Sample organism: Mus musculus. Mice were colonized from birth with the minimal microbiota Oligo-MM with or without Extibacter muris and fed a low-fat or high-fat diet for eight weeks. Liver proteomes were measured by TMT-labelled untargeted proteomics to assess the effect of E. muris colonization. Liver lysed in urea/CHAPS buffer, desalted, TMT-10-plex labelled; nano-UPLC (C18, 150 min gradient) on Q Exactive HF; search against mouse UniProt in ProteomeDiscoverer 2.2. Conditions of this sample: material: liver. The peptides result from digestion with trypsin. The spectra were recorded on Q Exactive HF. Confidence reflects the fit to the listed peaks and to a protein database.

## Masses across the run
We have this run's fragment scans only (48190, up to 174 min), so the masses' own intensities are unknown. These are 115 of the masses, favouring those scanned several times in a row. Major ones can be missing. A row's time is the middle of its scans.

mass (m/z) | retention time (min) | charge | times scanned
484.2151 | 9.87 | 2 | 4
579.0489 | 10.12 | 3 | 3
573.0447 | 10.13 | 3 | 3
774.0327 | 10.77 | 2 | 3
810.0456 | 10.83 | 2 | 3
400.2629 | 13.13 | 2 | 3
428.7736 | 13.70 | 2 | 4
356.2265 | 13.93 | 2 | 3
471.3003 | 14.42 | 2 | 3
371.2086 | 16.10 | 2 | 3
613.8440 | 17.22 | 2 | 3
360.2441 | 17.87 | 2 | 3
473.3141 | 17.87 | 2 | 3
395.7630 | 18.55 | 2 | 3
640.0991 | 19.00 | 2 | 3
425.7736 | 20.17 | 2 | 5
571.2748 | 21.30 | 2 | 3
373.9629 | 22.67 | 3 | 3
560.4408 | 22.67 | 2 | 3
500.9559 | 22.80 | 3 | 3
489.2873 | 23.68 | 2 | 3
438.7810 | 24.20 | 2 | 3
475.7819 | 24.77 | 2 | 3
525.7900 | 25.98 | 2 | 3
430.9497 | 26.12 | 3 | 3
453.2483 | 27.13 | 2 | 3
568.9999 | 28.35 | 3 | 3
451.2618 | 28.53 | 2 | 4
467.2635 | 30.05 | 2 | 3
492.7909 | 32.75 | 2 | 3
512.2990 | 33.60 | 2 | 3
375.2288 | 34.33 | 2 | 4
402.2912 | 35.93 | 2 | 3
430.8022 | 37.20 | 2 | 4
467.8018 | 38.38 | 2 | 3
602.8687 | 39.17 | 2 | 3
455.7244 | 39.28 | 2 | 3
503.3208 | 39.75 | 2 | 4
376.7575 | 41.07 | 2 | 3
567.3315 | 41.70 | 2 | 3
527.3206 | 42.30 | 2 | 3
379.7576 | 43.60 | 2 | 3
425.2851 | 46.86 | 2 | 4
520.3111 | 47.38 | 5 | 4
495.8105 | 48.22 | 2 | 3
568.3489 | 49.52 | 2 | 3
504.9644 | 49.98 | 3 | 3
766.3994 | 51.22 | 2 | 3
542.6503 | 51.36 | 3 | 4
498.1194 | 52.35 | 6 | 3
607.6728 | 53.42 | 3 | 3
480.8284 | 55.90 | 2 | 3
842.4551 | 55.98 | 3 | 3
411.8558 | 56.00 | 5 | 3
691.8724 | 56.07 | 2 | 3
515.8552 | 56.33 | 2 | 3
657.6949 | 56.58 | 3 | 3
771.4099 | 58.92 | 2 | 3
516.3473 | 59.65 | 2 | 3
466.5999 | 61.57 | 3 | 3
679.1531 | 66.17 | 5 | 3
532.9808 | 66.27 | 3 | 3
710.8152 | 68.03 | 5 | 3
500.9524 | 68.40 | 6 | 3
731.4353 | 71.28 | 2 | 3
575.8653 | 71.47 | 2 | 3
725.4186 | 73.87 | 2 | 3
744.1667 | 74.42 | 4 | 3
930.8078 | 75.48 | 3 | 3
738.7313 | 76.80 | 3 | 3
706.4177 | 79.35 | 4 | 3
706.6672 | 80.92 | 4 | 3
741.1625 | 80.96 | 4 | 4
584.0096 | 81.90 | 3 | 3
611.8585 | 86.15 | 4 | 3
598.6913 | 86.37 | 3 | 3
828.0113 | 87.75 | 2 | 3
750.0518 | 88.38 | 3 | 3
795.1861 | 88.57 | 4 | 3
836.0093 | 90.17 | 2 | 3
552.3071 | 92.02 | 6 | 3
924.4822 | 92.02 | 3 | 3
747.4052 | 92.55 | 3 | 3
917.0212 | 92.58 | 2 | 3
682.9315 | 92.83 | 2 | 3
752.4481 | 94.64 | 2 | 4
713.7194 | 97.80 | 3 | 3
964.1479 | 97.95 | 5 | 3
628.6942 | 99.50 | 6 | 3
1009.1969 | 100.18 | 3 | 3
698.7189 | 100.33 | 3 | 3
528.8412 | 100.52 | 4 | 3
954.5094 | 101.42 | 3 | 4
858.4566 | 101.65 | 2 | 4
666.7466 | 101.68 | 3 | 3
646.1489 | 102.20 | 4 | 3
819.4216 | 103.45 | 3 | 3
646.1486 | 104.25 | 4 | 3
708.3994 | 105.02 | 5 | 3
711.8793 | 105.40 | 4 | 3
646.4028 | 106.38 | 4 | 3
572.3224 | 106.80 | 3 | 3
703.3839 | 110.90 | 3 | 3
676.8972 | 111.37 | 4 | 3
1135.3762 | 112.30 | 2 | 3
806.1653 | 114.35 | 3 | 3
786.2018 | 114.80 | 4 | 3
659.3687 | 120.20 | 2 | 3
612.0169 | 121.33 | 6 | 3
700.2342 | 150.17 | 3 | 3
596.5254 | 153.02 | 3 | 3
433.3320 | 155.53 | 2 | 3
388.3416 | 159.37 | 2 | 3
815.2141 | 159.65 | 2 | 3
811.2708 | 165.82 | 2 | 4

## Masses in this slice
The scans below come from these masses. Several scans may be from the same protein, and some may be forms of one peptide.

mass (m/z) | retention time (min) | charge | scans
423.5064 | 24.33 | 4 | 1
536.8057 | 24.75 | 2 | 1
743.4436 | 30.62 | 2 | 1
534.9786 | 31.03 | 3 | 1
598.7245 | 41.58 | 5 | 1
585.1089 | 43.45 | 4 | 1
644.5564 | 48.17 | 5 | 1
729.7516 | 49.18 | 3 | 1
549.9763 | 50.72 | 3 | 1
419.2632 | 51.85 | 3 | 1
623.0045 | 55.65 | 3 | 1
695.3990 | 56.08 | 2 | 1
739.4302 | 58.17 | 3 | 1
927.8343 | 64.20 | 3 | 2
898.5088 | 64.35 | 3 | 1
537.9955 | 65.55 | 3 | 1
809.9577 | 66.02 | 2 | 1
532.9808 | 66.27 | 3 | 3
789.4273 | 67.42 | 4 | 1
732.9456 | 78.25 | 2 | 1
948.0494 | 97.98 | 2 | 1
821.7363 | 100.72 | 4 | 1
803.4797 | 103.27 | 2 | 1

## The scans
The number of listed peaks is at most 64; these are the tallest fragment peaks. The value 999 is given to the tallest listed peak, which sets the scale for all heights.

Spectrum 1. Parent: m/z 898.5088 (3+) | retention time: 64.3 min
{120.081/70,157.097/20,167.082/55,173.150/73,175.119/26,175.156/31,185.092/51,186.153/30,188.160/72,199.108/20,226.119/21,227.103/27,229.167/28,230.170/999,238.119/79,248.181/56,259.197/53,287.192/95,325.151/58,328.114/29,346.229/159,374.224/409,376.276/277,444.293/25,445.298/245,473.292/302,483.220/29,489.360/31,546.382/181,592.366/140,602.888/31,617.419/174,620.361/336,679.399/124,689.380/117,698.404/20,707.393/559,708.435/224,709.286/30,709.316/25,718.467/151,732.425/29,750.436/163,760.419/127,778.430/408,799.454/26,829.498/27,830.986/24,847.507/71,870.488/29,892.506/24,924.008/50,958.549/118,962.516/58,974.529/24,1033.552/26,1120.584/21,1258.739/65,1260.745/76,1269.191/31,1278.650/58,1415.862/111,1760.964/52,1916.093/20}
Candidates, best first:
#1 [+229.1629]-GSVFSAPSASGTPNK[+229.1629]ETAGLK[+229.1629] (prob. 99%)
Interpreted peaks: [(376.28, "y1 +K[+229.1629]"), (489.36, "y2 +L"), (546.38, "y3 +G"), (617.42, "y4 +A"), (718.47, "y5 +T"), (847.51, "y6 +E"), (602.89, "y7^2 +K[+229.1629]"), (1415.86, "y9 +PN"), (708.44, "y9^2"), (830.99, "y12^2 +SGT"), (1916.09, "y15 +PSA"), (958.55, "y15^2"), (287.19, "b1 +[+229.1629]-G"), (374.22, "b2 +S"), (473.29, "b3 +V"), (620.36, "b4 +F"), (707.39, "b5 +S"), (778.43, "b6 +A"), (962.52, "b8 +PS"), (1033.55, "b9 +A"), (1120.58, "b10 +S"), (1278.65, "b12 +GT"), (924.01, "b15^2 +PNK[+229.1629]"), (829.50, "y6-H2O"), (689.38, "b5-H2O"), (760.42, "b6-H2O"), (259.20, "a1"), (346.23, "a2"), (445.30, "a3"), (592.37, "a4"), (679.40, "a5"), (750.44, "a6"), (892.51, "precursor-H2O^3"), (157.10, "internal-PS-CO"), (167.08, "internal-PS-H2O"), (185.09, "internal-PS"), (199.11, "internal-TP"), (698.40, "internal-PNK[+229.1629]E"), (799.45, "internal-PNK[+229.1629]ET"), (870.49, "internal-PNK[+229.1629]ETA"), (120.08, "Imm-F"), (230.17, "cleaved tag")]

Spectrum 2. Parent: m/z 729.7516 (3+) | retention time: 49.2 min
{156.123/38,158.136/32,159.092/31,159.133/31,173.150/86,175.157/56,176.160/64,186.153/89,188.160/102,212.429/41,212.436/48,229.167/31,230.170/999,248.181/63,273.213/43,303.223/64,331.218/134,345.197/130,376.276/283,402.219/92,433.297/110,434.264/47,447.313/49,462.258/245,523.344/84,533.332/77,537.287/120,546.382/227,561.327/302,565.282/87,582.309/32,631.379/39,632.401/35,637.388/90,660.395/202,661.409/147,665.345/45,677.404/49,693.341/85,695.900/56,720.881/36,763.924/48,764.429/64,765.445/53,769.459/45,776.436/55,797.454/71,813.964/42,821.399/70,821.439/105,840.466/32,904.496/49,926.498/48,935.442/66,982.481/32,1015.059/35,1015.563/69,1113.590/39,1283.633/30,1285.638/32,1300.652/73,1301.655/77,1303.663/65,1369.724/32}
Candidates, best first:
#1 [+229.1629]-TMVVHEK[+229.1629]QDDLGK[+229.1629] (prob. 99%)
Interpreted peaks: [(376.28, "y1 +K[+229.1629]"), (433.30, "y2 +G"), (546.38, "y3 +L"), (661.41, "y4 +D"), (776.44, "y5 +D"), (904.50, "y6 +Q"), (631.38, "y7^2 +K[+229.1629]"), (695.90, "y8^2 +E"), (764.43, "y9^2 +H"), (813.96, "y10^2 +V"), (331.22, "b1 +[+229.1629]-T"), (462.26, "b2 +M"), (561.33, "b3 +V"), (660.40, "b4 +V"), (797.45, "b5 +H"), (926.50, "b6 +E"), (763.92, "b9^2 +K[+229.1629]QD"), (821.44, "b10^2 +D"), (303.22, "a1"), (434.26, "a2"), (533.33, "a3"), (632.40, "a4"), (769.46, "a5"), (230.17, "cleaved tag")]
Further peaks fit a co-eluting peptide: [+229.1629]-DGYQQNFK[+229.1629] [z=2] - b2 402.22, y2 523.34, b3 565.28, y3 637.39, b4 693.34, y4 765.45, b5 821.40, b6 935.44, y7 1113.59

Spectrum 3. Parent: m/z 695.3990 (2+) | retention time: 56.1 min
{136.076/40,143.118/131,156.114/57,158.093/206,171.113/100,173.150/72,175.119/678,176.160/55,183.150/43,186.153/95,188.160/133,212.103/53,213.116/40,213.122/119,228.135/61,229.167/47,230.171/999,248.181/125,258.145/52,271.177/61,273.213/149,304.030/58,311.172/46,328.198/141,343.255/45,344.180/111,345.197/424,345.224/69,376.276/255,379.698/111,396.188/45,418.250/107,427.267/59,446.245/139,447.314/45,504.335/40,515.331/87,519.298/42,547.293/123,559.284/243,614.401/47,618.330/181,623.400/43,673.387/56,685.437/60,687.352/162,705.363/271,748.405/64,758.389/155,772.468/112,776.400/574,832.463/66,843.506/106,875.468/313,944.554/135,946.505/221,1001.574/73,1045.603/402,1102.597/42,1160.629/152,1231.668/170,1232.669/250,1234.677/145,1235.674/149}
Candidates, best first:
#1 [+229.1629]-DTTASAVAVGLR (prob. 99%)
Interpreted peaks: [(175.12, "y1 +R"), (345.22, "y3 +GL"), (515.33, "y5 +AV"), (614.40, "y6 +V"), (685.44, "y7 +A"), (772.47, "y8 +S"), (843.51, "y9 +A"), (944.55, "y10 +T"), (1045.60, "y11 +T"), (345.20, "b1 +[+229.1629]-D"), (446.25, "b2 +T"), (547.29, "b3 +T"), (618.33, "b4 +A"), (705.36, "b5 +S"), (776.40, "b6 +A"), (875.47, "b7 +V"), (946.51, "b8 +A"), (1102.60, "b10 +VG"), (158.09, "y1-NH3"), (271.18, "y2-NH3"), (328.20, "y3-NH3"), (427.27, "y4-NH3"), (687.35, "b5-H2O"), (758.39, "b6-H2O"), (418.25, "a2"), (519.30, "a3"), (748.41, "a6"), (143.12, "internal-AV-CO"), (171.11, "internal-AV"), (228.14, "internal-AVG"), (258.15, "internal-SAV"), (230.17, "cleaved tag")]

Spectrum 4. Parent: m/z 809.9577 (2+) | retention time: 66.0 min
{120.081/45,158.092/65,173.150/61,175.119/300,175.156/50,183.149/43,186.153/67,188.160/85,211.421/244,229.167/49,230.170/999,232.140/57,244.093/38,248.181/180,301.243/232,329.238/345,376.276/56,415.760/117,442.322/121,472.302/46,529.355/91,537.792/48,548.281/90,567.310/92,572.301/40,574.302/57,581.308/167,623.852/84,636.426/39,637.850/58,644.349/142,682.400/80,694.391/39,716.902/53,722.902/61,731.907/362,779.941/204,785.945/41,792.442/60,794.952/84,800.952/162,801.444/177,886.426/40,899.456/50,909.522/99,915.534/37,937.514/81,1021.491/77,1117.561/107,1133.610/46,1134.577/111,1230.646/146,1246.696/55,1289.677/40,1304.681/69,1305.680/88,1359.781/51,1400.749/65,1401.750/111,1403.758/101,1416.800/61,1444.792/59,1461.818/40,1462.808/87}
Candidates, best first:
#1 [+229.1629]-VISLSGEHSIIGR with a sodium ion in place of a proton (+21.982 Da) (unlocalised) (prob. 90%)
Interpreted peaks: [(175.12, "y1 +R"), (232.14, "y2 +G"), (682.40, "y6"), (329.24, "b1 +[+229.1629]-V"), (442.32, "b2 +I"), (529.36, "b3 +S"), (937.51, "b7"), (537.79, "b8^2 +H"), (581.31, "b9^2 +S"), (637.85, "b10^2 +I"), (694.39, "b11^2 +I"), (1444.79, "b12 +G"), (722.90, "b12^2"), (158.09, "y1-NH3"), (572.30, "b9-H2O^2"), (301.24, "a1"), (909.52, "a7"), (1416.80, "a12"), (800.95, "precursor-H2O^2"), (801.44, "precursor-NH3^2"), (230.17, "cleaved tag")]

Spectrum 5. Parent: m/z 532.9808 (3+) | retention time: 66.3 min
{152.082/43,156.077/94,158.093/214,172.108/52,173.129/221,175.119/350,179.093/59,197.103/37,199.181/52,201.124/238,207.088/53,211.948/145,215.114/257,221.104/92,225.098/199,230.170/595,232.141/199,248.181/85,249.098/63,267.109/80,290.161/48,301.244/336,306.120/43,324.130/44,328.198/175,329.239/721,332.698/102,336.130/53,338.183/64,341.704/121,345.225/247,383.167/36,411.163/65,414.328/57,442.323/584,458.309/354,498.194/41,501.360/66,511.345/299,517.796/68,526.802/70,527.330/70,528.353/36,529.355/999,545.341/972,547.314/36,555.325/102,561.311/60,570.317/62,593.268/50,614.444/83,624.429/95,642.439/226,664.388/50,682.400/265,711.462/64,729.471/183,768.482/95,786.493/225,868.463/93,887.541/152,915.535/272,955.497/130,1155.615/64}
Compared with scan 4, the neutral mass is about 21.98 Da lighter. Recurring here: scan 4's b1, b2, b3, y1, y2 and y6. Shifted by that mass, divided by the ion's charge: scan 4's b7 to 915.54, b8^2 to 526.80, b9^2 to 570.32.
Candidates, best first:
#1 [+229.1629]-VISLSGEHSIIGR (prob. 99%)
Interpreted peaks: [(175.12, "y1 +R"), (232.14, "y2 +G"), (345.23, "y3 +I"), (458.31, "y4 +I"), (545.34, "y5 +S"), (682.40, "y6 +H"), (341.70, "y6^2"), (868.46, "y8 +GE"), (955.50, "y9 +S"), (1155.62, "y11 +SL"), (329.24, "b1 +[+229.1629]-V"), (442.32, "b2 +I"), (529.36, "b3 +S"), (642.44, "b4 +L"), (729.47, "b5 +S"), (786.49, "b6 +G"), (915.54, "b7 +E"), (526.80, "b8^2 +H"), (570.32, "b9^2 +S"), (158.09, "y1-NH3"), (215.11, "y2-NH3"), (328.20, "y3-NH3"), (527.33, "y5-H2O"), (664.39, "y6-H2O"), (332.70, "y6-H2O^2"), (511.35, "b3-H2O"), (624.43, "b4-H2O"), (711.46, "b5-H2O"), (768.48, "b6-H2O"), (517.80, "b8-H2O^2"), (561.31, "b9-H2O^2"), (301.24, "a1"), (414.33, "a2"), (501.36, "a3"), (614.44, "a4"), (887.54, "a7"), (173.13, "internal-IS-CO"), (197.10, "internal-HS-CO"), (201.12, "internal-IS"), (207.09, "internal-HS-H2O"), (225.10, "internal-HS"), (249.10, "internal-EH-H2O"), (267.11, "internal-EH"), (306.12, "internal-GEH-H2O"), (324.13, "internal-GEH"), (338.18, "internal-HSI"), (411.16, "internal-SGEH"), (230.17, "cleaved tag")]

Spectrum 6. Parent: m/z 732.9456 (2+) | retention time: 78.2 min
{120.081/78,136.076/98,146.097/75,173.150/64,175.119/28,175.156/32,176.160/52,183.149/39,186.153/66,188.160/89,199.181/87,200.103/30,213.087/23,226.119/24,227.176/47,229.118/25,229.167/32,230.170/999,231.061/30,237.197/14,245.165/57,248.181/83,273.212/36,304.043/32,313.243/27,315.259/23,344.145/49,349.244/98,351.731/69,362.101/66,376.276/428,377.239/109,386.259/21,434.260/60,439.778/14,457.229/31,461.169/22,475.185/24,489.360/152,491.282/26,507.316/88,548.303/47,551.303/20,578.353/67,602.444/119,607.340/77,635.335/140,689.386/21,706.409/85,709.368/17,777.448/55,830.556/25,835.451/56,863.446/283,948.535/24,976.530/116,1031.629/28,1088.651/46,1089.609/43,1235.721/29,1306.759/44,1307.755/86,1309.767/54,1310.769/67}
Candidates, best first:
#1 [+229.1629]-FGGGSVELLK[+229.1629] (prob. 99%)
Interpreted peaks: [(376.28, "y1 +K[+229.1629]"), (489.36, "y2 +L"), (602.44, "y3 +L"), (830.56, "y5 +VE"), (1031.63, "y8 +GGS"), (1088.65, "y9 +G"), (377.24, "b1 +[+229.1629]-F"), (434.26, "b2 +G"), (491.28, "b3 +G"), (548.30, "b4 +G"), (635.34, "b5 +S"), (863.45, "b7 +VE"), (976.53, "b8 +L"), (1089.61, "b9 +L"), (507.32, "y8-H2O^2"), (349.24, "a1"), (607.34, "a5"), (835.45, "a7"), (948.54, "a8"), (120.08, "Imm-F"), (230.17, "cleaved tag")]

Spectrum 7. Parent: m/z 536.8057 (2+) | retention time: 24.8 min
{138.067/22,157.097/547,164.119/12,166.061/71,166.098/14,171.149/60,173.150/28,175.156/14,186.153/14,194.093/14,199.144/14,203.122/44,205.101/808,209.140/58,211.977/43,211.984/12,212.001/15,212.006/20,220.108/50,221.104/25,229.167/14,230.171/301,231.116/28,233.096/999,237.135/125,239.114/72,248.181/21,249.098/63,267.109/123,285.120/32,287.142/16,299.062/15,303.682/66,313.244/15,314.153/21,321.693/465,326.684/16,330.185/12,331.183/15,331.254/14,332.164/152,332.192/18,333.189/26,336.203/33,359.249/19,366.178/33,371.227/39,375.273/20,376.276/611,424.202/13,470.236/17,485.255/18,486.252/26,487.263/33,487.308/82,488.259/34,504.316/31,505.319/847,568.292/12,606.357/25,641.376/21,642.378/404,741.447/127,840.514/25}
Candidates, best first:
#1 TMVVHEK[+229.1629] (prob. 98%)
Interpreted peaks: [(376.28, "y1 +K[+229.1629]"), (505.32, "y2 +E"), (642.38, "y3 +H"), (741.45, "y4 +V"), (371.23, "y4^2"), (840.51, "y5 +V"), (233.10, "b2 +TM"), (332.16, "b3 +V"), (568.29, "b5 +VH"), (359.25, "y1-NH3"), (487.31, "y2-H2O"), (314.15, "b3-H2O"), (205.10, "a2"), (171.15, "internal-VV-CO"), (199.14, "internal-VV"), (203.12, "internal-MV-CO"), (209.14, "internal-VH-CO"), (231.12, "internal-MV"), (237.14, "internal-VH"), (239.11, "internal-HE-CO"), (249.10, "internal-HE-H2O"), (267.11, "internal-HE"), (330.19, "internal-MVV"), (336.20, "internal-VVH"), (366.18, "internal-VHE"), (230.17, "cleaved tag")]

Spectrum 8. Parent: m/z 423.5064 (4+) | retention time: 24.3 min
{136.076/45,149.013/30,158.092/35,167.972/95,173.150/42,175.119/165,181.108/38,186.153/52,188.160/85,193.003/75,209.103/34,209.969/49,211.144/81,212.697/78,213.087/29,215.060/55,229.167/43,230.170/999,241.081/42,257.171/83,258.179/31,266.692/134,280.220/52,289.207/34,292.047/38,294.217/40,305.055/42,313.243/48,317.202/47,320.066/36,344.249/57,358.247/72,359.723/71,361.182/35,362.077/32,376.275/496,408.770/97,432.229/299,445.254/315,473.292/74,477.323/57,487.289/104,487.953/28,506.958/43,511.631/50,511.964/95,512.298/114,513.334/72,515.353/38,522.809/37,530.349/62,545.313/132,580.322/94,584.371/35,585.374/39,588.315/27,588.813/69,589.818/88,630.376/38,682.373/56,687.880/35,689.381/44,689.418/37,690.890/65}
Candidates, best first:
#1 [+229.1629]-K[+229.1629]QEEADRK[+229.1629] (prob. 99%)
Interpreted peaks: [(376.28, "y1 +K[+229.1629]"), (266.69, "y2^2 +R"), (359.72, "y4^2 +AD"), (294.22, "b1^2 +[+229.1629]-K[+229.1629]"), (358.25, "b2^2 +Q"), (487.29, "b4^2 +EE"), (522.81, "b5^2 +A"), (580.32, "b6^2 +D"), (515.35, "y2-NH3"), (258.18, "y2-NH3^2"), (630.38, "y3-NH3"), (230.17, "cleaved tag")]

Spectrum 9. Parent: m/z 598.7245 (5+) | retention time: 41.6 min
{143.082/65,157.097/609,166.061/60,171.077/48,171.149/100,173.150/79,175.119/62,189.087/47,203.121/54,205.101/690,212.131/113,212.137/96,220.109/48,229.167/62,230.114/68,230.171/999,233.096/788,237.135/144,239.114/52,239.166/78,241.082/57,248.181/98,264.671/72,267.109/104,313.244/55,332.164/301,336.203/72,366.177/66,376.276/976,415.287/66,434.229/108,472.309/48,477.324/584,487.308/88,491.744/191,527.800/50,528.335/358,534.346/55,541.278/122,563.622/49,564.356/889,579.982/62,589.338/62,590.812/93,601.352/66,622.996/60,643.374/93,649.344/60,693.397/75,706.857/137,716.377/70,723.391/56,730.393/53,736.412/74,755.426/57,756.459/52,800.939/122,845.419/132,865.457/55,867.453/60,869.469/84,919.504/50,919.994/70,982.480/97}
Compared with scan 7, the neutral mass is about 1916.99 Da heavier. Recurring here: that scan's b2, b3 and y1.
Candidates, best first:
#1 TMVVHEK[+229.1629]QDDLGK[+229.1629]GGNEESTK[+229.1629] (prob. 99%)
Interpreted peaks: [(376.28, "y1 +K[+229.1629]"), (477.32, "y2 +T"), (239.17, "y2^2"), (564.36, "y3 +S"), (693.40, "y4 +E"), (233.10, "b2 +TM"), (332.16, "b3 +V"), (527.80, "b7^2"), (649.34, "b9^2 +QD"), (706.86, "b10^2 +D"), (723.39, "b16^3"), (205.10, "a2"), (171.08, "internal-ST-H2O"), (189.09, "internal-ST"), (237.14, "internal-VH"), (239.11, "internal-HE-CO"), (267.11, "internal-HE"), (336.20, "internal-VVH"), (366.18, "internal-VHE"), (415.29, "internal-GK[+229.1629]"), (472.31, "internal-GK[+229.1629]G"), (487.31, "internal-EK[+229.1629]"), (601.35, "internal-K[+229.1629]QD"), (716.38, "internal-K[+229.1629]QDD"), (730.39, "internal-EK[+229.1629]QD"), (230.17, "cleaved tag")]

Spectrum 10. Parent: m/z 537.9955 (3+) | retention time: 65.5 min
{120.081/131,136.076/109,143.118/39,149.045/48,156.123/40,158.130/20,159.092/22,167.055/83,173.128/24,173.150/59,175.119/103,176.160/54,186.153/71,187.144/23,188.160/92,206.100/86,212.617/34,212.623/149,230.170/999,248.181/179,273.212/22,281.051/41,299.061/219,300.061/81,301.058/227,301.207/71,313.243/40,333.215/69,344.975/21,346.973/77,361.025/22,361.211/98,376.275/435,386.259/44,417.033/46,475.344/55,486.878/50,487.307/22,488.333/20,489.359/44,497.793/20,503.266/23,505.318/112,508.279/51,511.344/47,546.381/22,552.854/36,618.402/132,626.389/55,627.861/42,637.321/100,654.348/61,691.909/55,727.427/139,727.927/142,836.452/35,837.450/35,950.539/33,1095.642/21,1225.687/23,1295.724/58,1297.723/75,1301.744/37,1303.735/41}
Candidates, best first:
#1 [+229.1629]-MFEK[+229.1629]LEK[+229.1629] (prob. 99%)
Interpreted peaks: [(376.28, "y1 +K[+229.1629]"), (505.32, "y2 +E"), (618.40, "y3 +L"), (488.33, "y4^2 +K[+229.1629]"), (552.85, "y5^2 +E"), (626.39, "y6^2 +F"), (361.21, "b1 +[+229.1629]-M"), (508.28, "b2 +F"), (637.32, "b3 +E"), (497.79, "b4^2 +K[+229.1629]"), (487.31, "y2-H2O"), (333.22, "a1"), (120.08, "Imm-F"), (230.17, "cleaved tag")]

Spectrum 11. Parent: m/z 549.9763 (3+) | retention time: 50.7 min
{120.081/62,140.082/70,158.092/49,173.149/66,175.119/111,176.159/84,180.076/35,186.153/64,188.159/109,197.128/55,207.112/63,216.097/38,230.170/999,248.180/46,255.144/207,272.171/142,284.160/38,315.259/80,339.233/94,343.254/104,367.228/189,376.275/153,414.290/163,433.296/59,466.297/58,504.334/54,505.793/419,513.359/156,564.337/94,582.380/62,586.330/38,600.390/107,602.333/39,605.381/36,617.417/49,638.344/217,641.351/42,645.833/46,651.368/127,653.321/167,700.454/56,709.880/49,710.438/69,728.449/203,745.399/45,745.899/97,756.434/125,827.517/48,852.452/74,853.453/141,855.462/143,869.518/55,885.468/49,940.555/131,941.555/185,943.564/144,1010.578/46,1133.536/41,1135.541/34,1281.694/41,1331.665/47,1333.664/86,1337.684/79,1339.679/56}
Candidates, best first: no peptide assigned

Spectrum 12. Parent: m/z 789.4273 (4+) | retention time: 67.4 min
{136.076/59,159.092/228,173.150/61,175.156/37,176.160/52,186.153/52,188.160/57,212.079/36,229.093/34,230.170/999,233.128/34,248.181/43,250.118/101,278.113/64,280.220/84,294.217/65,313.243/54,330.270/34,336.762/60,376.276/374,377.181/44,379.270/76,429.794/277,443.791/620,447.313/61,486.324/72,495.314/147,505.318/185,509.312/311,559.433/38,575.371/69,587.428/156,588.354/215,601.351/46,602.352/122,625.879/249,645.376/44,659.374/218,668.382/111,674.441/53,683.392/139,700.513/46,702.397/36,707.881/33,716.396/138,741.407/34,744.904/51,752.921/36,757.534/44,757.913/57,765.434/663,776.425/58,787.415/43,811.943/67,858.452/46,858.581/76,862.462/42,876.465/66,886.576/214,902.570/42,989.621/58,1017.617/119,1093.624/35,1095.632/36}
Candidates, best first:
#1 [+229.1629]-K[+229.1629]LGEMWNNTAADDK[+229.1629]QPYEK[+229.1629] (prob. 99%)
Interpreted peaks: [(376.28, "y1 +K[+229.1629]"), (505.32, "y2 +E"), (668.38, "y3 +Y"), (765.43, "y4 +P"), (625.88, "y6^2 +K[+229.1629]Q"), (683.39, "y7^2 +D"), (776.43, "y9^2 +AD"), (811.94, "y10^2 +A"), (862.46, "y11^2 +T"), (587.43, "b1 +[+229.1629]-K[+229.1629]"), (294.22, "b1^2"), (700.51, "b2 +L"), (757.53, "b3 +G"), (379.27, "b3^2"), (886.58, "b4 +E"), (443.79, "b4^2"), (1017.62, "b5 +M"), (509.31, "b5^2"), (602.35, "b6^2 +W"), (659.37, "b7^2 +N"), (716.40, "b8^2 +N"), (876.47, "y5-NH3"), (707.88, "b8-NH3^2"), (757.91, "b9-H2O^2"), (559.43, "a1"), (858.58, "a4"), (989.62, "a5"), (229.09, "internal-NN"), (486.32, "internal-K[+229.1629]Q"), (601.35, "internal-DK[+229.1629]Q"), (136.08, "Imm-Y"), (159.09, "Imm-W"), (230.17, "cleaved tag")]

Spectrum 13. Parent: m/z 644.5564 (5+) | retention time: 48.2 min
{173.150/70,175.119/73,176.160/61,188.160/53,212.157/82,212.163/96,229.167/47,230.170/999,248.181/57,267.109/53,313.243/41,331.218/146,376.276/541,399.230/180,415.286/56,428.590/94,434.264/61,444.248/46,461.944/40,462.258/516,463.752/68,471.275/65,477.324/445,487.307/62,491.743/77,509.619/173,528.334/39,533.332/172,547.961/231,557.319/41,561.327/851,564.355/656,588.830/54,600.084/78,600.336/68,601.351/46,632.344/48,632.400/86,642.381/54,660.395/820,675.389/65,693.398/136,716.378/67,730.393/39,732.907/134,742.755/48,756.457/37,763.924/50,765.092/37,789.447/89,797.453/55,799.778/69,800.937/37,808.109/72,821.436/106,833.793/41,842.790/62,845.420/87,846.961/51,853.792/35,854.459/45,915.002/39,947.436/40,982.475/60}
Compared with scan 9, the neutral mass is about 229.16 Da heavier. The peaks in common include scan 9's y1, y2, y3 and y4. Shifted by that mass, divided by the ion's charge: scan 9's b2 to 462.26, b3 to 561.33, b7^2 to 642.38, b9^2 to 763.92, b10^2 to 821.44.
Candidates, best first:
#1 [+229.1629]-TMVVHEK[+229.1629]QDDLGK[+229.1629]GGNEESTK[+229.1629] (prob. 99%)
Interpreted peaks: [(376.28, "y1 +K[+229.1629]"), (477.32, "y2 +T"), (564.36, "y3 +S"), (693.40, "y4 +E"), (732.91, "y10^2"), (789.45, "y11^2 +L"), (846.96, "y12^2 +D"), (765.09, "y15^3 +K[+229.1629]QD"), (808.11, "y16^3 +E"), (853.79, "y17^3 +H"), (331.22, "b1 +[+229.1629]-T"), (462.26, "b2 +M"), (561.33, "b3 +V"), (660.40, "b4 +V"), (797.45, "b5 +H"), (399.23, "b5^2"), (463.75, "b6^2 +E"), (642.38, "b7^2 +K[+229.1629]"), (428.59, "b7^3"), (471.28, "b8^3 +Q"), (763.92, "b9^2 +D"), (509.62, "b9^3"), (821.44, "b10^2 +D"), (547.96, "b10^3"), (742.76, "b14^3"), (799.78, "b16^3 +GN"), (842.79, "b17^3 +E"), (675.39, "y4-H2O"), (444.25, "b2-H2O"), (434.26, "a2"), (533.33, "a3"), (632.40, "a4"), (267.11, "internal-HE"), (415.29, "internal-GK[+229.1629]"), (487.31, "internal-EK[+229.1629]"), (601.35, "internal-K[+229.1629]QD"), (716.38, "internal-K[+229.1629]QDD"), (730.39, "internal-EK[+229.1629]QD"), (230.17, "cleaved tag")]

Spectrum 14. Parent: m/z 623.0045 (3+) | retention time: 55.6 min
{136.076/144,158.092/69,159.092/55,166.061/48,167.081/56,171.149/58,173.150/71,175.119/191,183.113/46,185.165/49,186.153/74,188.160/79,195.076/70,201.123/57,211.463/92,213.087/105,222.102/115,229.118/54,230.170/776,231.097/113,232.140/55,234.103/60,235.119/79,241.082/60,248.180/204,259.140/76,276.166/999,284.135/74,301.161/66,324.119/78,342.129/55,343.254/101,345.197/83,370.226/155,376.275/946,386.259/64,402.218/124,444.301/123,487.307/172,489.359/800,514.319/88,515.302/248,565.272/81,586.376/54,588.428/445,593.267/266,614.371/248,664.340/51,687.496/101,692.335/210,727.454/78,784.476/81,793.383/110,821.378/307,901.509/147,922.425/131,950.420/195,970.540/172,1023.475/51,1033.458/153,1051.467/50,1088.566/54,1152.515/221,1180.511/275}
Candidates, best first:
#1 SGRYEVEETEVVIK[+229.1629] (prob. 99%)
Interpreted peaks: [(376.28, "y1 +K[+229.1629]"), (489.36, "y2 +I"), (588.43, "y3 +V"), (687.50, "y4 +V"), (301.16, "b3 +SGR"), (593.27, "b5 +YE"), (692.34, "b6 +V"), (821.38, "b7 +E"), (950.42, "b8 +E"), (1051.47, "b9 +T"), (1180.51, "b10 +E"), (515.30, "y7-NH3^2"), (284.14, "b3-NH3"), (1033.46, "b9-H2O"), (565.27, "a5"), (664.34, "a6"), (793.38, "a7"), (922.43, "a8"), (1023.48, "a9"), (1152.52, "a10"), (201.12, "internal-EV-CO"), (213.09, "internal-ET-H2O"), (229.12, "internal-EV"), (231.10, "internal-ET"), (136.08, "Imm-Y"), (230.17, "cleaved tag")]

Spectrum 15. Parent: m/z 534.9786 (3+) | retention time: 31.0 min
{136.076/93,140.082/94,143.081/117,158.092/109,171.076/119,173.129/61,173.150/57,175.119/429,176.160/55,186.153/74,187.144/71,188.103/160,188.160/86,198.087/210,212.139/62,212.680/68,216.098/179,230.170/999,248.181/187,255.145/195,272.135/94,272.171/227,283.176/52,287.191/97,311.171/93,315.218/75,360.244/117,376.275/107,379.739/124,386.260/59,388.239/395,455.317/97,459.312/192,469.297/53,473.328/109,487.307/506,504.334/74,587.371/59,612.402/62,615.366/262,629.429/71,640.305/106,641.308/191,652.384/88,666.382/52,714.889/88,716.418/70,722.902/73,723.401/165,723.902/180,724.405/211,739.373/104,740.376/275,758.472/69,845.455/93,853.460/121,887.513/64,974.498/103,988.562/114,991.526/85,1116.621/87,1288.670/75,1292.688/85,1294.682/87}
Candidates, best first:
#1 [+229.1629]-GTVQTEEK[+229.1629]PR (prob. 99%)
Interpreted peaks: [(175.12, "y1 +R"), (272.17, "y2 +P"), (629.43, "y3 +K[+229.1629]"), (315.22, "y3^2"), (758.47, "y4 +E"), (379.74, "y4^2"), (887.51, "y5 +E"), (988.56, "y6 +T"), (1116.62, "y7 +Q"), (287.19, "b1 +[+229.1629]-G"), (388.24, "b2 +T"), (487.31, "b3 +V"), (615.37, "b4 +Q"), (716.42, "b5 +T"), (845.46, "b6 +E"), (974.50, "b7 +E"), (666.38, "b8^2 +K[+229.1629]"), (158.09, "y1-NH3"), (255.15, "y2-NH3"), (612.40, "y3-NH3"), (469.30, "b3-H2O"), (360.24, "a2"), (459.31, "a3"), (587.37, "a4"), (230.17, "cleaved tag")]

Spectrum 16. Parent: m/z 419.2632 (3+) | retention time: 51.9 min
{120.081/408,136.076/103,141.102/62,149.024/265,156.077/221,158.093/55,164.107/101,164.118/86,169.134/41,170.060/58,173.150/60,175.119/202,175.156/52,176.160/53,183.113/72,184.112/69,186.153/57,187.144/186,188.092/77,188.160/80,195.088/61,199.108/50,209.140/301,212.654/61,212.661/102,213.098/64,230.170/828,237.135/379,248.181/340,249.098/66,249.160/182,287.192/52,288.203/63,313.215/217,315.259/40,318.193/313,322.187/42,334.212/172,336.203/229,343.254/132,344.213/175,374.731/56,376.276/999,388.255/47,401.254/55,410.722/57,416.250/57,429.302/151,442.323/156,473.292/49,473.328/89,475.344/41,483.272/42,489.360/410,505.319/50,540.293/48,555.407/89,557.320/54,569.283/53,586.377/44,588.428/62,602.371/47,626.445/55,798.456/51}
Candidates, best first:
#1 HVVFGQVIK[+229.1629] (prob. 99%)
Interpreted peaks: [(376.28, "y1 +K[+229.1629]"), (489.36, "y2 +I"), (588.43, "y3 +V"), (237.14, "b2 +HV"), (336.20, "b3 +V"), (483.27, "b4 +F"), (540.29, "b5 +G"), (318.19, "b3-H2O"), (209.14, "a2"), (120.08, "Imm-F"), (230.17, "cleaved tag")]

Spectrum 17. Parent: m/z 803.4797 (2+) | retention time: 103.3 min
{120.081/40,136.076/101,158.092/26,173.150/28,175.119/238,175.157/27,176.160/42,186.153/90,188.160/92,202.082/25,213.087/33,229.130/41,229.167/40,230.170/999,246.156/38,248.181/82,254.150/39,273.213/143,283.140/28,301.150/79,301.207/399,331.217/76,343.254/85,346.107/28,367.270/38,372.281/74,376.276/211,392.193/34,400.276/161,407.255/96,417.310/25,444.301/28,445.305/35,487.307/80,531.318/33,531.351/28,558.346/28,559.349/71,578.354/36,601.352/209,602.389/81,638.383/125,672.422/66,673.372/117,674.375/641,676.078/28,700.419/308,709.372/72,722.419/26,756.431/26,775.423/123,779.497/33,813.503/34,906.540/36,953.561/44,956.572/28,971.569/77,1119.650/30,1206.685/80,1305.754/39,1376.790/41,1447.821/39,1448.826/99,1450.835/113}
Candidates, best first:
#1 [+229.1629]-AVSNVIASLIYAR (prob. 99%)
Interpreted peaks: [(175.12, "y1 +R"), (246.16, "y2 +A"), (722.42, "y6"), (906.54, "y8 +IA"), (1119.65, "y10 +NV"), (1206.69, "y11 +S"), (1305.75, "y12 +V"), (301.21, "b1 +[+229.1629]-A"), (400.28, "b2 +V"), (487.31, "b3 +S"), (601.35, "b4 +N"), (700.42, "b5 +V"), (813.50, "b6 +I"), (971.57, "b8 +AS"), (158.09, "y1-NH3"), (229.13, "y2-NH3"), (392.19, "y3-NH3"), (953.56, "b8-H2O"), (273.21, "a1"), (372.28, "a2"), (672.42, "a5"), (283.14, "internal-VSN-H2O"), (301.15, "internal-VSN"), (136.08, "Imm-Y"), (230.17, "cleaved tag")]

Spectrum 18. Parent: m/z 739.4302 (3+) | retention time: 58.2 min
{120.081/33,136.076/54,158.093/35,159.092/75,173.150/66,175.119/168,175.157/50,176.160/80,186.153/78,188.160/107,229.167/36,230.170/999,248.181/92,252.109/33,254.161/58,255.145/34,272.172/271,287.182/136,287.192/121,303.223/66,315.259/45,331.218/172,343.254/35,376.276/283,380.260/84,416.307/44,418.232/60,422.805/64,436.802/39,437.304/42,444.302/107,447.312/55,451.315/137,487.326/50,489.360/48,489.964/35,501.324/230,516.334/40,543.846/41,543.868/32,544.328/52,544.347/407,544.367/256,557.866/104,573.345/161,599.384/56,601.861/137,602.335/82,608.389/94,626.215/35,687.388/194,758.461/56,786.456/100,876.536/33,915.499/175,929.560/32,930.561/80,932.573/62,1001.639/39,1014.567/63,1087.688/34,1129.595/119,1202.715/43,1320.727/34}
Candidates, best first:
#1 [+229.1629]-TLENVEVN[+0.9840]GEK[+229.1629]PAK[+229.1629] (prob. 99%)
Interpreted peaks: [(376.28, "y1 +K[+229.1629]"), (447.31, "y2 +A"), (544.37, "y3 +P"), (451.32, "y4^2 +K[+229.1629]"), (1087.69, "y6 +GE"), (544.35, "y6^2"), (1202.72, "y7 +N[+0.9840]"), (601.86, "y7^2"), (331.22, "b1 +[+229.1629]-T"), (444.30, "b2 +L"), (573.35, "b3 +E"), (687.39, "b4 +N"), (786.46, "b5 +V"), (915.50, "b6 +E"), (1014.57, "b7 +V"), (1129.60, "b8 +N[+0.9840]"), (303.22, "a1"), (416.31, "a2"), (758.46, "a5"), (544.33, "internal-GEK[+229.1629]"), (230.17, "cleaved tag")]

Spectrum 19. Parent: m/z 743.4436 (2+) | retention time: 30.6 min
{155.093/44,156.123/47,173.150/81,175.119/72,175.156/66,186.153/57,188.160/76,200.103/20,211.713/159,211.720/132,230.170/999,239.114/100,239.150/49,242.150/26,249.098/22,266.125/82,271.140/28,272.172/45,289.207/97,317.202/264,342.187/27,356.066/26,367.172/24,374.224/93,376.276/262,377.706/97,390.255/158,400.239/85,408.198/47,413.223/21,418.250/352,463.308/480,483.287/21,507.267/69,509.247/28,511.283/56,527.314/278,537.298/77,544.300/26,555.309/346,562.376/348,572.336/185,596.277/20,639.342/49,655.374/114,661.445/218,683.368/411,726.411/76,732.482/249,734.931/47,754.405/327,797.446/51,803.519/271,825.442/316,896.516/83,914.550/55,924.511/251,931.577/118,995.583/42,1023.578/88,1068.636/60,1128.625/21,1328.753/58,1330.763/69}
Candidates, best first:
#1 [+229.1629]-STHQAAVVSK[+229.1629] (prob. 99%)
Interpreted peaks: [(376.28, "y1 +K[+229.1629]"), (463.31, "y2 +S"), (562.38, "y3 +V"), (661.45, "y4 +V"), (732.48, "y5 +A"), (803.52, "y6 +A"), (931.58, "y7 +Q"), (1068.64, "y8 +H"), (317.20, "b1 +[+229.1629]-S"), (418.25, "b2 +T"), (555.31, "b3 +H"), (683.37, "b4 +Q"), (754.41, "b5 +A"), (377.71, "b5^2"), (825.44, "b6 +A"), (413.22, "b6^2"), (924.51, "b7 +V"), (1023.58, "b8 +V"), (914.55, "y7-NH3"), (400.24, "b2-H2O"), (537.30, "b3-H2O"), (289.21, "a1"), (390.26, "a2"), (527.31, "a3"), (655.37, "a4"), (726.41, "a5"), (797.45, "a6"), (896.52, "a7"), (995.58, "a8"), (734.93, "precursor-NH3^2"), (200.10, "internal-QA"), (239.11, "internal-TH"), (242.15, "internal-AAV"), (266.13, "internal-HQ"), (271.14, "internal-QAA"), (367.17, "internal-THQ"), (408.20, "internal-HQAA"), (230.17, "cleaved tag")]

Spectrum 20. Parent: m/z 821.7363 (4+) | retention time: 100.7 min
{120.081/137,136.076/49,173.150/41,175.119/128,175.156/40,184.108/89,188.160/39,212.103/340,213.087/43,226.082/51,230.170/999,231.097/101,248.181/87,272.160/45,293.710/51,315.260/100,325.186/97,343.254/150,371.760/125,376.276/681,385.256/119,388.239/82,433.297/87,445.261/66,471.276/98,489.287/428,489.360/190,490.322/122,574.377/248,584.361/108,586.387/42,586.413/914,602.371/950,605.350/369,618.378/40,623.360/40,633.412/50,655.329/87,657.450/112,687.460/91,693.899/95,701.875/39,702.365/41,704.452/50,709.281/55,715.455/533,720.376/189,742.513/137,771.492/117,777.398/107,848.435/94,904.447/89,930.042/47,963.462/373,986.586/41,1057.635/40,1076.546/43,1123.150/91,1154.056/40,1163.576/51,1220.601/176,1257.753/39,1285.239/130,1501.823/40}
Candidates, best first:
#1 [+229.1629]-GTTLIPNLSSVLK[+229.1629]DETVWEK[+229.1629]PLR (prob. 99%)
Interpreted peaks: [(175.12, "y1 +R"), (385.26, "y3 +PL"), (742.51, "y4 +K[+229.1629]"), (371.76, "y4^2"), (1057.64, "y6 +WE"), (1257.75, "y8 +TV"), (693.90, "y9^2 +E"), (1501.82, "y10 +D"), (930.04, "y11^2 +K[+229.1629]"), (986.59, "y12^2 +L"), (1123.15, "y15^2 +SSV"), (1285.24, "y18^2 +PNL"), (388.24, "b2 +[+229.1629]-GT"), (489.29, "b3 +T"), (602.37, "b4 +L"), (715.46, "b5 +I"), (471.28, "b3-H2O"), (584.36, "b4-H2O"), (574.38, "a4"), (687.46, "a5"), (325.19, "internal-IPN"), (657.45, "internal-SVLK[+229.1629]"), (230.17, "cleaved tag")]

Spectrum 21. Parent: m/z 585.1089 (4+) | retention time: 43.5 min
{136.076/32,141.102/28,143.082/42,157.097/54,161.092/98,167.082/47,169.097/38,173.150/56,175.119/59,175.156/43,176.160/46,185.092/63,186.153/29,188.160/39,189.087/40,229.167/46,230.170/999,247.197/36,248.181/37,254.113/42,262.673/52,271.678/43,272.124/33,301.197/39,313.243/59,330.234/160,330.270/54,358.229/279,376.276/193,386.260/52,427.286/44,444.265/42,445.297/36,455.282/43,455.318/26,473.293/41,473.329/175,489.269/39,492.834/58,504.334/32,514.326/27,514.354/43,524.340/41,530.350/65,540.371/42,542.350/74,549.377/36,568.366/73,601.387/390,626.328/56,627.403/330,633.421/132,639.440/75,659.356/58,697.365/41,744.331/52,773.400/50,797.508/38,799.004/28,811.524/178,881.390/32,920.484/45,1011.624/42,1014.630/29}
Candidates, best first:
#1 TSPSK[+229.1629]PSSAPALK[+229.1629]PGPK[+229.1629] (prob. 99%)
Interpreted peaks: [(376.28, "y1 +K[+229.1629]"), (473.33, "y2 +P"), (530.35, "y3 +G"), (627.40, "y4 +P"), (492.83, "y5^2 +K[+229.1629]"), (549.38, "y6^2 +L"), (633.42, "y8^2 +PA"), (189.09, "b2 +TS"), (455.32, "y2-H2O"), (161.09, "a2"), (254.11, "internal-SPS-H2O"), (272.12, "internal-SPS"), (524.34, "internal-PSK[+229.1629]-H2O"), (542.35, "internal-PSK[+229.1629]"), (639.44, "internal-PALK[+229.1629]"), (230.17, "cleaved tag")]

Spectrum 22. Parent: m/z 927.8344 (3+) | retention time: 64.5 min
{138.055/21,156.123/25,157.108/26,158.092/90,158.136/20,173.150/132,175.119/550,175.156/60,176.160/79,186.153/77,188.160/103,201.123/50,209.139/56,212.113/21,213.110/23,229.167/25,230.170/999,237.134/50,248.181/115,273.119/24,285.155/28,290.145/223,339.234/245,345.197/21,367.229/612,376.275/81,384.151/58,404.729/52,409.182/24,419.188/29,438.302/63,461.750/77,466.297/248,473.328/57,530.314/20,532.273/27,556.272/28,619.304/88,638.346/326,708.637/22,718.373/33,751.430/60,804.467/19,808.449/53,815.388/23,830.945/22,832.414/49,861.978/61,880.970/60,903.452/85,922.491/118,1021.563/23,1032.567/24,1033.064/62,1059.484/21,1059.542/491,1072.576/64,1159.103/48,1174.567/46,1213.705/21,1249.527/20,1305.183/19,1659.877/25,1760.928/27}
Candidates, best first:
#1 [+229.1629]-HVGDLGNVTAGK[+229.1629]DGVANVSIEDR (prob. 99%)
Interpreted peaks: [(175.12, "y1 +R"), (290.15, "y2 +D"), (419.19, "y3 +E"), (532.27, "y4 +I"), (619.30, "y5 +S"), (718.37, "y6 +V"), (832.41, "y7 +N"), (903.45, "y8 +A"), (1059.54, "y10 +GV"), (1174.57, "y11 +D"), (1659.88, "y14 +AGK[+229.1629]"), (1760.93, "y15 +T"), (880.97, "y15^2"), (1072.58, "y19^2"), (367.23, "b1 +[+229.1629]-H"), (466.30, "b2 +V"), (638.35, "b4 +GD"), (751.43, "b5 +L"), (808.45, "b6 +G"), (404.73, "b6^2"), (922.49, "b7 +N"), (461.75, "b7^2"), (1021.56, "b8 +V"), (804.47, "b12^2"), (861.98, "b13^2 +D"), (1032.57, "b17^2"), (157.11, "y1-H2O"), (158.09, "y1-NH3"), (273.12, "y2-NH3"), (815.39, "y7-NH3"), (339.23, "a1"), (438.30, "a2"), (201.12, "internal-VT"), (285.16, "internal-LGN"), (530.31, "internal-GK[+229.1629]D"), (230.17, "cleaved tag")]

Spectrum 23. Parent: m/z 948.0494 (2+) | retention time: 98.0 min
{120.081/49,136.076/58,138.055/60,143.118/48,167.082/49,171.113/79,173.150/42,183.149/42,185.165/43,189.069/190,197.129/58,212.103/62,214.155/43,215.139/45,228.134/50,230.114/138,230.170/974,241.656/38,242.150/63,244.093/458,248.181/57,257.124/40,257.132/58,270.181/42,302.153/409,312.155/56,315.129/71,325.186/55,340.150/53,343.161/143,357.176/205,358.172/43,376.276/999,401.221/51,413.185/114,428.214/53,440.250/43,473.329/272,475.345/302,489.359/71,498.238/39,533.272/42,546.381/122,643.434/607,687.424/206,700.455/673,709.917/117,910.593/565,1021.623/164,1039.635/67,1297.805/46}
Candidates, best first:
#1 MGLVDQLVEPLGPGIK[+229.1629] (prob. 99%)
Interpreted peaks: [(376.28, "y1 +K[+229.1629]"), (489.36, "y2 +I"), (546.38, "y3 +G"), (643.43, "y4 +P"), (700.46, "y5 +G"), (910.59, "y7 +PL"), (1039.64, "y8 +E"), (189.07, "b2 +MG"), (302.15, "b3 +L"), (401.22, "b4 +V"), (1021.62, "y8-H2O"), (498.24, "b5-H2O"), (143.12, "internal-GL-CO"), (171.11, "internal-GL"), (212.10, "internal-GPG"), (214.16, "internal-QL-CO"), (242.15, "internal-QL"), (244.09, "internal-DQ"), (270.18, "internal-GLV"), (325.19, "internal-LGPG"), (343.16, "internal-VDQ"), (357.18, "internal-DQL"), (230.17, "cleaved tag")]

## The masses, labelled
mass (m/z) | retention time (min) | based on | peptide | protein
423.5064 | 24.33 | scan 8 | [+229.1629]-K[+229.1629]QEEADRK[+229.1629] | Cald1
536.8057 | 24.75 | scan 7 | TMVVHEK[+229.1629] | Sod1
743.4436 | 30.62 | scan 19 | [+229.1629]-STHQAAVVSK[+229.1629] | Cald1
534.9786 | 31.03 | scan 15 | [+229.1629]-GTVQTEEK[+229.1629]PR | Map4
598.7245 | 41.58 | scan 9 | TMVVHEK[+229.1629]QDDLGK[+229.1629]GGNEESTK[+229.1629] | Sod1
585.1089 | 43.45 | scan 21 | TSPSK[+229.1629]PSSAPALK[+229.1629]PGPK[+229.1629] | Map4
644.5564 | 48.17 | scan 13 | [+229.1629]-TMVVHEK[+229.1629]QDDLGK[+229.1629]GGNEESTK[+229.1629] | Sod1
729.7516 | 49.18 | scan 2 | [+229.1629]-TMVVHEK[+229.1629]QDDLGK[+229.1629] | Sod1
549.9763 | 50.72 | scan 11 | not assigned | -
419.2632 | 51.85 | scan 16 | HVVFGQVIK[+229.1629] | Ppid
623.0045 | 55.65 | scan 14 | SGRYEVEETEVVIK[+229.1629] | Cald1
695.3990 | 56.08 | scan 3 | [+229.1629]-DTTASAVAVGLR | Hadha
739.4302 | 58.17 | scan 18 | [+229.1629]-TLENVEVN[+0.9840]GEK[+229.1629]PAK[+229.1629] | Ppid
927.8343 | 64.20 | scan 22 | [+229.1629]-HVGDLGNVTAGK[+229.1629]DGVANVSIEDR | Sod1
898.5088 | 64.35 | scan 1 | [+229.1629]-GSVFSAPSASGTPNK[+229.1629]ETAGLK[+229.1629] | Cald1
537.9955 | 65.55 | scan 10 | [+229.1629]-MFEK[+229.1629]LEK[+229.1629] | Hadha
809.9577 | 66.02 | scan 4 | [+229.1629]-VISLSGEHSIIGR with a sodium ion in place of a proton (+21.982 Da) (unlocalised) | Sod1
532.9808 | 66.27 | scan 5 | [+229.1629]-VISLSGEHSIIGR | Sod1
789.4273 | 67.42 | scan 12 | [+229.1629]-K[+229.1629]LGEMWNNTAADDK[+229.1629]QPYEK[+229.1629] | Hmgb1
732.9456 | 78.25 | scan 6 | [+229.1629]-FGGGSVELLK[+229.1629] | Hadha
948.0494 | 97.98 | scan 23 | MGLVDQLVEPLGPGIK[+229.1629] | Hadha
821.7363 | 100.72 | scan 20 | [+229.1629]-GTTLIPNLSSVLK[+229.1629]DETVWEK[+229.1629]PLR | Cyp2d26
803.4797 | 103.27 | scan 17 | [+229.1629]-AVSNVIASLIYAR | Cyp2d26

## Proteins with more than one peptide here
- Scans 1, 8, 14 and 19: 4 peptides of Caldesmon 1 (Cald1, E9QA15). These scans cover residues 157-170, 563-570, 640-649 and 694-714 of its 768 residues.
- Scans 2, 4, 5, 7, 9, 13 and 22: 5 peptides of Superoxide dismutase [Cu-Zn] (Sod1, P08228). These scans cover residues 81-137 of its 154 residues.
- Scans 3, 6, 10 and 23: 4 peptides of Trifunctional enzyme subunit alpha, mitochondrial (Hadha, Q8BMS1). These scans cover residues 126-132, 215-230, 520-531 and 611-620 of its 763 residues.
- Scans 15 and 21: 2 peptides of Microtubule-associated protein 4 (Map4, P27546). These scans cover residues 567-576 and 759-775 of its 1125 residues.
- Scans 16 and 18: 2 peptides of Peptidyl-prolyl cis-trans isomerase D (Ppid, Q9CR16). These scans cover residues 146-154 and 161-174 of its 370 residues.
- Scans 17 and 20: 2 peptides of Cytochrome P450 2D26 (Cyp2d26, Q8CIM7). These scans cover residues 184-196 and 395-417 of its 500 residues.